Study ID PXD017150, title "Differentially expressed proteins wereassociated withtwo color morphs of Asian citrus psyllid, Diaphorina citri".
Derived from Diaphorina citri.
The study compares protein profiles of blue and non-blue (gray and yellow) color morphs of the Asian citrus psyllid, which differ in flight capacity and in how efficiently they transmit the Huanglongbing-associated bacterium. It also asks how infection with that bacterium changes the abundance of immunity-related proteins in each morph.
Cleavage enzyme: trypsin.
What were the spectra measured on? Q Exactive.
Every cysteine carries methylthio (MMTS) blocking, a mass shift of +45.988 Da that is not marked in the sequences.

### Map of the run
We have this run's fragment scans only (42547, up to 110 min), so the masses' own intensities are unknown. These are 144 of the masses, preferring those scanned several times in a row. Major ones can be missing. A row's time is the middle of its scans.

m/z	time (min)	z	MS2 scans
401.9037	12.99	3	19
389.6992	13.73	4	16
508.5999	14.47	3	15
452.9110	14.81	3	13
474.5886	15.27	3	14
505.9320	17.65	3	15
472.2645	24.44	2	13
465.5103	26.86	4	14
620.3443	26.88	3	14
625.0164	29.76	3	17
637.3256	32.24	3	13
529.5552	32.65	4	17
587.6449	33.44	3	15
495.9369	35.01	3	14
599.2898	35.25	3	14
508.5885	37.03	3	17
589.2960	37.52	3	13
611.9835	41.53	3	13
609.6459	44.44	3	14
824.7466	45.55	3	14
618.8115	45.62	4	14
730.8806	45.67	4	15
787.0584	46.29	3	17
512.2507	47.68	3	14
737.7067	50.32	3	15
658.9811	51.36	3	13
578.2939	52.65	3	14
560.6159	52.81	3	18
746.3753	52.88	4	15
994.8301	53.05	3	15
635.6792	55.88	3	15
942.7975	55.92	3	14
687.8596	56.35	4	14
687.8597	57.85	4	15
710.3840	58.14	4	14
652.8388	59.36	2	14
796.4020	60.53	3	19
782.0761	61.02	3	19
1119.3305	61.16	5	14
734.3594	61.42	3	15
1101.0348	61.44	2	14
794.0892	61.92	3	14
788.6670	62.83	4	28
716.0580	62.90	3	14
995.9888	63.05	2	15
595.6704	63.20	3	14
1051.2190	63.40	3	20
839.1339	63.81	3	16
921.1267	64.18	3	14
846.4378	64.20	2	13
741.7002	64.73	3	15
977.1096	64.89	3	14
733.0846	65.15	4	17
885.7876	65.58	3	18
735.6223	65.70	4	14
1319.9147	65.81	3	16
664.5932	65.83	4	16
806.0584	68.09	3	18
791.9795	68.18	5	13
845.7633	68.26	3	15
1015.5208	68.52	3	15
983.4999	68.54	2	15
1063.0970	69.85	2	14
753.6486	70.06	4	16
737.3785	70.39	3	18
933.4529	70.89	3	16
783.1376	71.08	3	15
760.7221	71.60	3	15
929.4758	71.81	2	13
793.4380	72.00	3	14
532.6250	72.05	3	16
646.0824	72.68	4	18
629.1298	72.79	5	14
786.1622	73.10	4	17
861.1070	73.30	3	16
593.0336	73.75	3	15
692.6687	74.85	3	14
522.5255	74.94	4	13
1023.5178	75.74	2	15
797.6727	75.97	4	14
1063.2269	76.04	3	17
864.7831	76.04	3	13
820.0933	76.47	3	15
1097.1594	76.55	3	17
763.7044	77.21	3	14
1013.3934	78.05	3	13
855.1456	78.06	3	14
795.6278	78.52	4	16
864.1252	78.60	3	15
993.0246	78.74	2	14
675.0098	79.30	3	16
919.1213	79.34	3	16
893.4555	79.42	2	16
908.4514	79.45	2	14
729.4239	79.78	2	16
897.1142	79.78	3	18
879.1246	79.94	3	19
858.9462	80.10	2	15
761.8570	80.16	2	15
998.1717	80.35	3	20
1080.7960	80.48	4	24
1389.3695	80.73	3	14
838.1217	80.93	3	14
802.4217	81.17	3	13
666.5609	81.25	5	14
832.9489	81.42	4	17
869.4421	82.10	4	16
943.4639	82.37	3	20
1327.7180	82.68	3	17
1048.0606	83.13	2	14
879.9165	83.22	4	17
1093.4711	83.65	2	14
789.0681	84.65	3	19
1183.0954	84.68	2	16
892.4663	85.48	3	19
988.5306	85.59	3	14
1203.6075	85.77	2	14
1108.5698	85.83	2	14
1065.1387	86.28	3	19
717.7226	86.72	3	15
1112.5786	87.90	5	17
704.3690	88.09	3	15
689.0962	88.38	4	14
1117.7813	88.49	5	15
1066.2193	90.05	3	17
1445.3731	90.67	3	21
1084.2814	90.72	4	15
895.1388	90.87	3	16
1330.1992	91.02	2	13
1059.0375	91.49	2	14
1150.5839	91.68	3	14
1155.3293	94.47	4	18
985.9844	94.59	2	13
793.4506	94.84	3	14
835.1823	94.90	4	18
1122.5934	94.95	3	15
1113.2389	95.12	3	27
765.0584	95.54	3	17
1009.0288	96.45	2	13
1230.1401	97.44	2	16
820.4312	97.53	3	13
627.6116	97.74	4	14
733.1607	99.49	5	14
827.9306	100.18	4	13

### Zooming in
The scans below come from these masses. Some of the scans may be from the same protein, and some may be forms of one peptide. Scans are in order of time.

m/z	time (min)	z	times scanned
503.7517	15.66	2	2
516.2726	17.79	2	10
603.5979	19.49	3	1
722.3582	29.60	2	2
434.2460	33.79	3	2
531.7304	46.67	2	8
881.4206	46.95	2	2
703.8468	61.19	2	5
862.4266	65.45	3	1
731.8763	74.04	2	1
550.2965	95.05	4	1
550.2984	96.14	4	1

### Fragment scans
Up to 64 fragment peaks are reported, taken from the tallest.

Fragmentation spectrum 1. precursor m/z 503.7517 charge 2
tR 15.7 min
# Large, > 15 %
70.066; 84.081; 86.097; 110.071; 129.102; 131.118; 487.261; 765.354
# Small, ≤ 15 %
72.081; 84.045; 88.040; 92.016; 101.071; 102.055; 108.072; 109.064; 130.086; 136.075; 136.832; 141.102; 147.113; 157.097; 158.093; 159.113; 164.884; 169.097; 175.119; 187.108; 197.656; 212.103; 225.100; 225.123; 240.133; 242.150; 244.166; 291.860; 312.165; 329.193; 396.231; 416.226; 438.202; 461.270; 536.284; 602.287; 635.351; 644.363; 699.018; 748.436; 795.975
Annotation: {"Imm-L/I": 86.097, "Imm-P": 70.066, "y7": 765.354, "y5": 487.261, "b2": 242.150, "Imm-Y": 136.075, "y8-18(2+)": 438.202, "y6": 602.287, "y1": 175.119, "y3-17": 312.165, "y4": 416.226, "Imm-Q-17": 84.045, "Imm-Q": 101.071, "y3": 329.193, "b2-17": 225.123, "Imm-D": 88.040, "y1-17": 158.093}
ID: IQYDASPGR
Estimated probability: 99%
Source protein: Flavin reductase (NADPH) (LOC103508417, A0A3Q0IRD8)

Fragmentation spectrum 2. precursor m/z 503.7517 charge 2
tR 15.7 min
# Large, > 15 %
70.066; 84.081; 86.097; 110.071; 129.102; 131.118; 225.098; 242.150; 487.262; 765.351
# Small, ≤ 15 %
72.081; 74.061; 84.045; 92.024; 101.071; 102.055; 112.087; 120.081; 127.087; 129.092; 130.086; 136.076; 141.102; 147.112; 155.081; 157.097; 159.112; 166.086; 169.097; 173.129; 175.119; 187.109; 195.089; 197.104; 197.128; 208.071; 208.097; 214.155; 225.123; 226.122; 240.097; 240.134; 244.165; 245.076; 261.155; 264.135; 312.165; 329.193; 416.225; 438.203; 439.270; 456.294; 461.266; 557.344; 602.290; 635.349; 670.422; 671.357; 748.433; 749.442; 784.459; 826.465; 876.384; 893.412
The same precursor as scan 1 and at about the same time. The peaks in common include that scan's b2, y1, y3, y4, y5, y6 and y7.
Annotation: {"Imm-L/I": 86.097, "Imm-P": 70.066, "y7": 765.351, "b2": 242.150, "y5": 487.262, "y1": 175.119, "Imm-Y": 136.076, "y6": 602.290, "b2-17": 225.123, "y3": 329.193, "Imm-Q-17": 84.045, "y3-17": 312.165, "y8-18(2+)": 438.203, "Imm-Q": 101.071, "y4": 416.225, "internal-PG-28": 127.087, "Imm-R-17": 112.087, "a2": 214.155, "internal-PG": 155.081, "y8": 893.412, "y8-17": 876.384}
ID: IQYDASPGR
Estimated probability: 99%
Source protein: Flavin reductase (NADPH) (LOC103508417, A0A3Q0IRD8)

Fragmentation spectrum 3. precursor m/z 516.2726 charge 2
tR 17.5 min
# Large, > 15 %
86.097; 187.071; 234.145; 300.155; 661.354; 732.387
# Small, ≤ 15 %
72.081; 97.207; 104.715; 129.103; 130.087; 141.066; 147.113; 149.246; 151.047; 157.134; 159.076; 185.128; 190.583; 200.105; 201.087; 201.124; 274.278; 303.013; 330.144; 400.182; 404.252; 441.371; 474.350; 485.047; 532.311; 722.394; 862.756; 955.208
Annotation: {"Imm-L/I": 86.097, "y7": 732.387, "y6": 661.354, "y2": 234.145, "b2": 187.071, "b3": 300.155, "internal-LA": 185.128, "y4": 404.252, "internal-LA-28": 157.134, "a2": 159.076, "internal-AE": 201.087, "internal-AEQA": 400.182, "Imm-V": 72.081, "y1-18": 129.103, "y5": 532.311, "y1": 147.113, "y1-17": 130.087, "internal-QA": 200.105}
ID: ADLAEQAVSK
Estimated probability: 99%
Source protein: Myosin heavy chain, muscle-like (LOC103512418, A0A3Q0IZQ4)

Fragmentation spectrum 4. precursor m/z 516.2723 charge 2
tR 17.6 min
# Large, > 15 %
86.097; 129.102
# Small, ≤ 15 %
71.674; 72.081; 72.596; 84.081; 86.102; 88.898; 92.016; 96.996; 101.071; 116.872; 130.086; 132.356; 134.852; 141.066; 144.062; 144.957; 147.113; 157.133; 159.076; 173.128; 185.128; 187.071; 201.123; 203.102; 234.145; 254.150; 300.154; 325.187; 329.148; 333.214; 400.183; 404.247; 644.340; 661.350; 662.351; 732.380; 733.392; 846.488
Same precursor as scan 3 and at about the same time. Shared peaks include scan 3's b2, b3, y1, y2, y4, y6 and y7.
Annotation: {"Imm-L/I": 86.097, "y1-18": 129.102, "b2": 187.071, "y2": 234.145, "Imm-K-17": 84.081, "b3": 300.154, "internal-AEQA": 400.183, "a2": 159.076, "Imm-V": 72.081, "y1": 147.113, "internal-LA": 185.128, "internal-LA-28": 157.133, "y4": 404.247, "internal-AEQ": 329.148, "y6": 661.350, "y7": 732.380, "y1-17": 130.086, "y3": 333.214, "Imm-Q": 101.071}
ID: ADLAEQAVSK
Estimated probability: 99%
Source protein: Myosin heavy chain, muscle-like (LOC103512418, A0A3Q0IZQ4)

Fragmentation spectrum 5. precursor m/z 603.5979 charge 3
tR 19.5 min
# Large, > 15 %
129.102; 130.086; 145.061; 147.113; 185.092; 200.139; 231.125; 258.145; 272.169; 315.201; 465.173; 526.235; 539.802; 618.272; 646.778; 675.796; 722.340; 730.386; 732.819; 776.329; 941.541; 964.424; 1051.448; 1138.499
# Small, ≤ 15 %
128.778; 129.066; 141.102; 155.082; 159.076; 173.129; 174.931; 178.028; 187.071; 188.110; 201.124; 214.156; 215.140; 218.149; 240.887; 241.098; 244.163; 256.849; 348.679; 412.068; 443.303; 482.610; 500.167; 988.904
Annotation: {"y3": 315.201, "y1-18": 129.102, "y12(2+)": 618.272, "y10": 1051.448, "y1": 147.113, "y9": 964.424, "b3": 258.145, "y16(2+)": 776.329, "y11": 1138.499, "b2": 145.061, "y13(2+)": 646.778, "y1-17": 130.086, "y10(2+)": 526.235, "internal-PS": 185.092, "y15(2+)": 732.819, "y2-18": 200.139, "y4": 443.303, "y2": 218.149, "y2-17": 201.124, "internal-GP": 155.082}
ID: SGLSDGGPSSGDECAKPAK
Estimated probability: 99%
Source protein: Microtubule-associated protein Jupiter-like isoform X1 (LOC103508654, A0A1S3D041)

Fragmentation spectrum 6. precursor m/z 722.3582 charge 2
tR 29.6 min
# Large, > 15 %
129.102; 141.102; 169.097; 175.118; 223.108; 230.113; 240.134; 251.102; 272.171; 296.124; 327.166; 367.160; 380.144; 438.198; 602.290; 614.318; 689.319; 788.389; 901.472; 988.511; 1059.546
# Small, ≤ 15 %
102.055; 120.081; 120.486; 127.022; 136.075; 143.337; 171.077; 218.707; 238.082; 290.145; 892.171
Annotation: {"y7": 788.389, "y9": 988.511, "y6": 689.319, "y12(2+)": 614.318, "y2": 272.171, "y10": 1059.546, "internal-PA": 169.097, "b4-18": 367.160, "y8": 901.472, "internal-PAA": 240.134, "b3-18": 296.124, "internal-AAS": 230.113, "internal-SPAA": 327.166, "b5-18": 438.198, "internal-PA-28": 141.102, "y5": 602.290, "y1": 175.118, "a1": 102.055}
ID: ESPAASIVSNSEPR
Estimated probability: 99%
Source protein: Microtubule-associated protein Jupiter-like isoform X1 (LOC103508654, A0A1S3D041)

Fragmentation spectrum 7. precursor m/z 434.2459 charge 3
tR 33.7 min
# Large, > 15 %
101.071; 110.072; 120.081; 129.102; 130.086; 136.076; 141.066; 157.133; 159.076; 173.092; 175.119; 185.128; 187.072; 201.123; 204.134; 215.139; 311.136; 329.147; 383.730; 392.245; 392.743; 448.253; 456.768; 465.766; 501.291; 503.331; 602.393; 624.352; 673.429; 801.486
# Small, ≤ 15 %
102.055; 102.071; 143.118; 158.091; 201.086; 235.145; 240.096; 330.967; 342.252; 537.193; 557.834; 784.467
Compared with scan 3, the neutral mass is about 269.19 Da heavier. Recurring here: that scan's b2. Shifted by that mass: scan 3's y2 to 503.331 (y4 here), y4 to 673.429 (y6 here), y5 to 801.486 (y7 here).
Annotation: {"y9(2+)": 501.291, "y6": 673.429, "y4": 503.331, "y1": 175.119, "y5": 602.393, "y7": 801.486, "a2": 159.076, "y7-17(2+)": 392.743, "b2": 187.072, "Imm-Q": 101.071, "y8-18(2+)": 456.768, "internal-AEQ": 329.147, "internal-AEQ-18": 311.136, "y8(2+)": 465.766, "y7-18(2+)": 392.245, "y7-17": 784.467, "y10(2+)": 557.834, "Imm-E": 102.055, "y1-17": 158.091}
ID: ADLAEQAVSKIR
Estimated probability: 99%
Source protein: Myosin heavy chain, muscle-like (LOC103512418, A0A3Q0IZQ4)

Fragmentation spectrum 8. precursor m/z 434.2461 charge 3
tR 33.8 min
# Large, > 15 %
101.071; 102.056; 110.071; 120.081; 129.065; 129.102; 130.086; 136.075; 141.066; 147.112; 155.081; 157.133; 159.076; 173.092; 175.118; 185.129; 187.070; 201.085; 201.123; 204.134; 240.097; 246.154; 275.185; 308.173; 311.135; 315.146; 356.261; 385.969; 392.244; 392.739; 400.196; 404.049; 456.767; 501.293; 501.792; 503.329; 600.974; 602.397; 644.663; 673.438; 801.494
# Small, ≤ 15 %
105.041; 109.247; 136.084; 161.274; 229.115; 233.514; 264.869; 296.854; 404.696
The same precursor as scan 7 and at about the same time. Shared peaks include that scan's b2, y1, y4, y5, y6, y7 and y9(2+).
Annotation: {"y6": 673.438, "y1": 175.118, "y8-18(2+)": 456.767, "y4": 503.329, "b2": 187.070, "y7-18(2+)": 392.244, "y5": 602.397, "Imm-Q": 101.071, "Imm-E": 102.056, "y7-17(2+)": 392.739, "y7": 801.494, "y9(2+)": 501.293, "a2": 159.076}
ID: ADLAEQAVSKIR
Estimated probability: 99%
Source protein: Myosin heavy chain, muscle-like (LOC103512418, A0A3Q0IZQ4)

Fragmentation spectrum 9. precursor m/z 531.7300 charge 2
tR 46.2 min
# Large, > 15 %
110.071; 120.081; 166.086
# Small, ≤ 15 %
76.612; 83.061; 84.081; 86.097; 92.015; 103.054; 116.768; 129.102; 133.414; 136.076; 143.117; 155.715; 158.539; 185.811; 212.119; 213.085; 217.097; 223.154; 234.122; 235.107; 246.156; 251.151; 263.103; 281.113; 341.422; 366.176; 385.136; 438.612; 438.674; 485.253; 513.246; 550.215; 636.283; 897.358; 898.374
Annotation: {"Imm-F": 120.081, "Imm-H": 110.071, "y1": 166.086, "Imm-L/I": 86.097, "internal-PDGD": 385.136, "a2": 235.107, "y5": 550.215, "internal-DLH": 366.176, "b4": 513.246, "internal-LH": 251.151, "a4": 485.253, "b2": 263.103, "y2": 281.113, "internal-PD": 213.085, "internal-LH-28": 223.154}
ID: FDLHPDGDF
Estimated probability: 99%
Source protein: Myosin heavy chain, muscle-like (LOC103512418, A0A3Q0IZQ4)

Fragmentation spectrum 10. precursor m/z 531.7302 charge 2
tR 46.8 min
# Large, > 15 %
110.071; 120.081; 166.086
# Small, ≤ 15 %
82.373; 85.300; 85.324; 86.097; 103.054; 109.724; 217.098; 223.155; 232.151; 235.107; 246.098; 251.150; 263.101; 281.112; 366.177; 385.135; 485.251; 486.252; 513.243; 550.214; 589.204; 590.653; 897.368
Same precursor as scan 9. Shared peaks include that scan's b2, b4, y1, y2 and y5.
Annotation: {"Imm-F": 120.081, "Imm-H": 110.071, "y1": 166.086, "internal-PDGD": 385.135, "y5": 550.214, "internal-DLH": 366.177, "Imm-L/I": 86.097, "a2": 235.107, "internal-LH": 251.150, "a4": 485.251, "b4": 513.243, "internal-LH-28": 223.155, "b8": 897.368, "y2": 281.112, "b2": 263.101}
ID: FDLHPDGDF
Estimated probability: 99%
Source protein: Myosin heavy chain, muscle-like (LOC103512418, A0A3Q0IZQ4)

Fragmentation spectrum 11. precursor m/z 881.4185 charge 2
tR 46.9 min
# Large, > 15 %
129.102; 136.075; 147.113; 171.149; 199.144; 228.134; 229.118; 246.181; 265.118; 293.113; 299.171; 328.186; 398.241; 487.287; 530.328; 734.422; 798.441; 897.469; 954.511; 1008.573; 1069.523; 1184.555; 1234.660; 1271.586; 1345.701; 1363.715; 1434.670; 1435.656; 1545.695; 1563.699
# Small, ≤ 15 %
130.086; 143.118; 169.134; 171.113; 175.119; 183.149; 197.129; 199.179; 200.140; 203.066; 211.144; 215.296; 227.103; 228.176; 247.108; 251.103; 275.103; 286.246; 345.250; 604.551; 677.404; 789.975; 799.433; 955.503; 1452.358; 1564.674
Annotation: {"a2": 171.149, "b2": 199.144, "y12": 1271.586, "y7": 734.422, "b3": 328.186, "y9": 954.511, "y10": 1069.523, "y13": 1434.670, "y14": 1563.699, "y1-18": 129.102, "Imm-Y": 136.075, "y2": 246.181, "y8": 897.469, "y11": 1184.555, "y1": 147.113, "internal-EY-28": 265.118, "internal-EY": 293.113, "y5": 530.328, "internal-VE": 229.118, "y14-18": 1545.695, "y1-17": 130.086, "y6": 677.404, "y3": 345.250, "internal-YS": 251.103, "internal-AV": 171.113, "internal-EY-18": 275.103, "internal-SD": 203.066, "internal-AV-28": 143.118}
ID: VVEYSDDGYGFNAVVK
Estimated probability: 99%
Source protein: Extensin-like (LOC103522878, A0A1S3DS38)

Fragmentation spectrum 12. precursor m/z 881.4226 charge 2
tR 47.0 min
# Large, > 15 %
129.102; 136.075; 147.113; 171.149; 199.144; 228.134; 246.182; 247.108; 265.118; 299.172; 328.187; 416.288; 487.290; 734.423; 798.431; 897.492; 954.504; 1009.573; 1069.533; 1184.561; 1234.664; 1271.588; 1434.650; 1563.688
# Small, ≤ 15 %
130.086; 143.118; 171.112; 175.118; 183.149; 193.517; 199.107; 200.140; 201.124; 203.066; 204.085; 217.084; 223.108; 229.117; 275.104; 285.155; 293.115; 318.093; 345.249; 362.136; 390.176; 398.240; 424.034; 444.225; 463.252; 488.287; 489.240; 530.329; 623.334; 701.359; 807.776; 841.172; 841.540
Same precursor as scan 11 and at about the same time. The peaks in common include scan 11's y5, y7, y9, y10, y11, y12, y13 and y14.
Annotation: {"a2": 171.149, "b2": 199.144, "y12": 1271.588, "y7": 734.423, "b3": 328.187, "y9": 954.504, "Imm-Y": 136.075, "y13": 1434.650, "y2": 246.182, "y11": 1184.561, "internal-EY-28": 265.118, "y1-18": 129.102, "y4": 416.288, "y10": 1069.533, "y14": 1563.688, "y8": 897.492, "y1": 147.113, "internal-VE": 229.117, "internal-GFNA": 390.176, "y5": 530.329, "internal-VE-28": 201.124, "y1-17": 130.086, "internal-EY": 293.115, "y3": 345.249, "internal-SDD": 318.093, "internal-AV": 171.112, "internal-NAV": 285.155, "internal-EY-18": 275.104, "internal-AV-28": 143.118, "internal-SD": 203.066}
ID: VVEYSDDGYGFNAVVK
Estimated probability: 99%
Source protein: Extensin-like (LOC103522878, A0A1S3DS38)

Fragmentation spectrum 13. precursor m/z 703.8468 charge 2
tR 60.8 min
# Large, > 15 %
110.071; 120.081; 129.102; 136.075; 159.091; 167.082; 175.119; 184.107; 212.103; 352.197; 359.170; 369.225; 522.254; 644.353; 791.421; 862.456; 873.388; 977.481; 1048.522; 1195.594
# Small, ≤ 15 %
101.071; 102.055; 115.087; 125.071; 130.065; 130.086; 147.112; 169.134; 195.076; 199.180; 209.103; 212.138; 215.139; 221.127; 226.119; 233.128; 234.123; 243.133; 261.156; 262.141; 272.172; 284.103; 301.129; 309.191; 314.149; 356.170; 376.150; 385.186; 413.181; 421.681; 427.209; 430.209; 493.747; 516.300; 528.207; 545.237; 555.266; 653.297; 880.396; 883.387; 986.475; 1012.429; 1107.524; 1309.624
Annotation: {"b2": 212.103, "Imm-F": 120.081, "y3": 369.225, "y8": 862.456, "y6": 644.353, "b3": 359.170, "y9": 977.481, "y7": 791.421, "y10": 1048.522, "y3-17": 352.197, "y11": 1195.594, "a2": 184.107, "y1": 175.119, "b9-18": 873.388, "y4": 516.300, "y2": 272.172, "y12": 1309.624, "b5": 545.237, "b4": 430.209, "b5-17": 528.207, "b4-17": 413.181, "b2-17": 195.076}
ID: PNFADAFGAFPPR
Estimated probability: 99%
Source protein: Myosin heavy chain, muscle-like (LOC103512418, A0A3Q0IZQ4)

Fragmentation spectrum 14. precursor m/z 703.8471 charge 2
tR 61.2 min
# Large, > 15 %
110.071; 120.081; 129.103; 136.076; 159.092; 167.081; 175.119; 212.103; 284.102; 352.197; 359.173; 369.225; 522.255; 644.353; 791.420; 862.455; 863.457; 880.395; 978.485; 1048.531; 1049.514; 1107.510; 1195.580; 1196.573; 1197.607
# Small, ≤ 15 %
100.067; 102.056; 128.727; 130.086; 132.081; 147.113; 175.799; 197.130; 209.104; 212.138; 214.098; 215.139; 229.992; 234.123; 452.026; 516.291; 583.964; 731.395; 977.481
Same precursor as scan 13 and at about the same time. The peaks in common include scan 13's y3, y4, y6, y7, y8, y9, y10 and y11.
Annotation: {"b2": 212.103, "Imm-F": 120.081, "y6": 644.353, "b3": 359.173, "y3": 369.225, "y11 13C": 1196.573, "y8": 862.455, "y10": 1048.531, "y3-17": 352.197, "y7": 791.420, "y11": 1195.580, "y1": 175.119, "y9": 977.481, "y4": 516.291}
ID: PNFADAFGAFPPR
Estimated probability: 99%
Source protein: Myosin heavy chain, muscle-like (LOC103512418, A0A3Q0IZQ4)

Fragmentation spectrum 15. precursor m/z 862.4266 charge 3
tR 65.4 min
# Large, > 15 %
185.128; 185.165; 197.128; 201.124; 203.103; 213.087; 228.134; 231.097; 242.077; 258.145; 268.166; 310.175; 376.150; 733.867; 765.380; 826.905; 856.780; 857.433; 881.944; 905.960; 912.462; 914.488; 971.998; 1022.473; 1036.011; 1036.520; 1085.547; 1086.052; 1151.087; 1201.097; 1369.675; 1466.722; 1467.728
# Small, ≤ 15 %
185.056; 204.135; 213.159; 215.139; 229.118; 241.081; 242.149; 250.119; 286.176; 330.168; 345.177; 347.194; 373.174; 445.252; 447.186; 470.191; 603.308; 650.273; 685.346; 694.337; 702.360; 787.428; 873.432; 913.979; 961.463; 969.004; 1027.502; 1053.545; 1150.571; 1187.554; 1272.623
Annotation: {"y14(2+)": 733.867, "y14 13C": 1467.728, "y10": 1022.473, "b3-18": 242.077, "y2": 310.175, "y14": 1466.722, "y15(2+)": 826.905, "y7": 765.380, "y13": 1369.675, "internal-SGL": 258.145, "b5-17": 470.191, "y13(2+)": 685.346, "y12": 1272.623, "b4": 373.174, "b2-18": 185.056, "y6": 694.337, "b6": 650.273, "a4": 345.177, "internal-PPHI": 445.252}
ID: DSGLNYIAVWPPHIAADAPASEYK
Estimated probability: 90%
Source protein: Flavin reductase (NADPH) (LOC103508417, A0A3Q0IRD8)

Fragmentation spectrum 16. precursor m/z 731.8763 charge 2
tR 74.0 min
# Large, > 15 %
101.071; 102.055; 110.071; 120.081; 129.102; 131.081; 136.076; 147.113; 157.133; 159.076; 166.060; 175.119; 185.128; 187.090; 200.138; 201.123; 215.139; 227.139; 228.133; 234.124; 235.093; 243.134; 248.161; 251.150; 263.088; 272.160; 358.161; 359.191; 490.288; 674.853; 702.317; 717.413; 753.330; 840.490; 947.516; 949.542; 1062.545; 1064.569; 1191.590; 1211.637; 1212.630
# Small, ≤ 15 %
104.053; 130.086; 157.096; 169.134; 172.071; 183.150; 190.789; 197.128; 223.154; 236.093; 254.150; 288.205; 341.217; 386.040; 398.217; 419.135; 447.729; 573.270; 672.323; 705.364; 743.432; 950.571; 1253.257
Annotation: {"y1-18": 129.102, "y9": 1062.545, "b2": 159.076, "y1": 147.113, "b3": 272.160, "y4": 490.288, "a2": 131.081, "y10": 1191.590, "Imm-E": 102.055, "y2": 248.161, "internal-LED": 358.161, "y8": 947.516, "y3-18": 359.191, "y6": 717.413, "b3-18": 254.150, "y1-17": 130.086, "Imm-M": 104.053, "internal-NIL": 341.217}
ID: SALEDMVNILETK
Estimated probability: 99%
Source protein: T-complex protein 1 subunit gamma (LOC103516227, A0A3Q0J7P6)

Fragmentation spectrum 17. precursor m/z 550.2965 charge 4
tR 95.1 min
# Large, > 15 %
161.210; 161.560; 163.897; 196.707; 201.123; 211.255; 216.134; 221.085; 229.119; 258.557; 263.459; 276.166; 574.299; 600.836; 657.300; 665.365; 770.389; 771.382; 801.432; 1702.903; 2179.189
Annotation: {"b6": 657.300, "y6": 801.432, "y11(2+)": 665.365, "b7": 770.389, "y10(2+)": 600.836}
ID: HDLGSFLVEALSKPEHYKK
Estimated probability: 90%
Source protein: Flavin reductase (NADPH) (LOC103508417, A0A3Q0IRD8)

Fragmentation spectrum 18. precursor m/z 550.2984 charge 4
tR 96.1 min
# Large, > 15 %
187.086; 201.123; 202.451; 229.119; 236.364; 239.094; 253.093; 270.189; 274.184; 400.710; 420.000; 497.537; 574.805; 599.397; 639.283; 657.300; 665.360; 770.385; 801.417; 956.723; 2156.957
The same precursor as scan 17. Shared peaks include that scan's b6, b7, y6 and y11(2+).
Annotation: {"y11(2+)": 665.360, "b6": 657.300, "b6-18": 639.283, "b7": 770.385, "y6": 801.417, "b2": 253.093, "internal-DL": 229.119, "internal-LS": 201.123}
ID: HDLGSFLVEALSKPEHYKK
Estimated probability: 90%
Source protein: Flavin reductase (NADPH) (LOC103508417, A0A3Q0IRD8)

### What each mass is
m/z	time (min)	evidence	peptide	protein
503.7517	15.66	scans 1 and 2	IQYDASPGR	Flavin reductase (NADPH) (A0A3Q0IRD8)
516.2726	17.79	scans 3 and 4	ADLAEQAVSK	Myosin heavy chain, muscle-like (A0A3Q0IZQ4)
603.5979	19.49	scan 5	SGLSDGGPSSGDECAKPAK	Microtubule-associated protein Jupiter-like isoform X1 (A0A1S3D041)
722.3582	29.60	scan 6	ESPAASIVSNSEPR	Microtubule-associated protein Jupiter-like isoform X1 (A0A1S3D041)
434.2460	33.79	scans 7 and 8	ADLAEQAVSKIR	Myosin heavy chain, muscle-like (A0A3Q0IZQ4)
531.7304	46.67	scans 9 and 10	FDLHPDGDF	Myosin heavy chain, muscle-like (A0A3Q0IZQ4)
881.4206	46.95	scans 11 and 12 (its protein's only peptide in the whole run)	VVEYSDDGYGFNAVVK	Extensin-like (A0A1S3DS38) (rests on one peptide)
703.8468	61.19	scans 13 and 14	PNFADAFGAFPPR	Myosin heavy chain, muscle-like (A0A3Q0IZQ4)
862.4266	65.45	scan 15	DSGLNYIAVWPPHIAADAPASEYK	Flavin reductase (NADPH) (A0A3Q0IRD8)
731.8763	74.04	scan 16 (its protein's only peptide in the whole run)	SALEDMVNILETK	T-complex protein 1 subunit gamma (A0A3Q0J7P6) (rests on one peptide)
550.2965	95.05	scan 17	HDLGSFLVEALSKPEHYKK	Flavin reductase (NADPH) (A0A3Q0IRD8)
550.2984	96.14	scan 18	HDLGSFLVEALSKPEHYKK	Flavin reductase (NADPH) (A0A3Q0IRD8)

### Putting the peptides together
- Scans 1, 2, 15, 17 and 18: 3 peptides of Flavin reductase (NADPH) (LOC103508417, A0A3Q0IRD8). These scans cover residues 55-87 and 92-110 of its 120 residues.
- Scans 3, 4, 7, 8, 9, 10, 13 and 14: 4 peptides of Myosin heavy chain, muscle-like (LOC103512418, A0A3Q0IZQ4). These scans cover residues 1177-1188 and 1207-1228 of its 1228 residues.
- Scans 5 and 6: 2 peptides of Microtubule-associated protein Jupiter-like isoform X1 (LOC103508654, A0A1S3D041). These scans cover residues 73-105 of its 124 residues.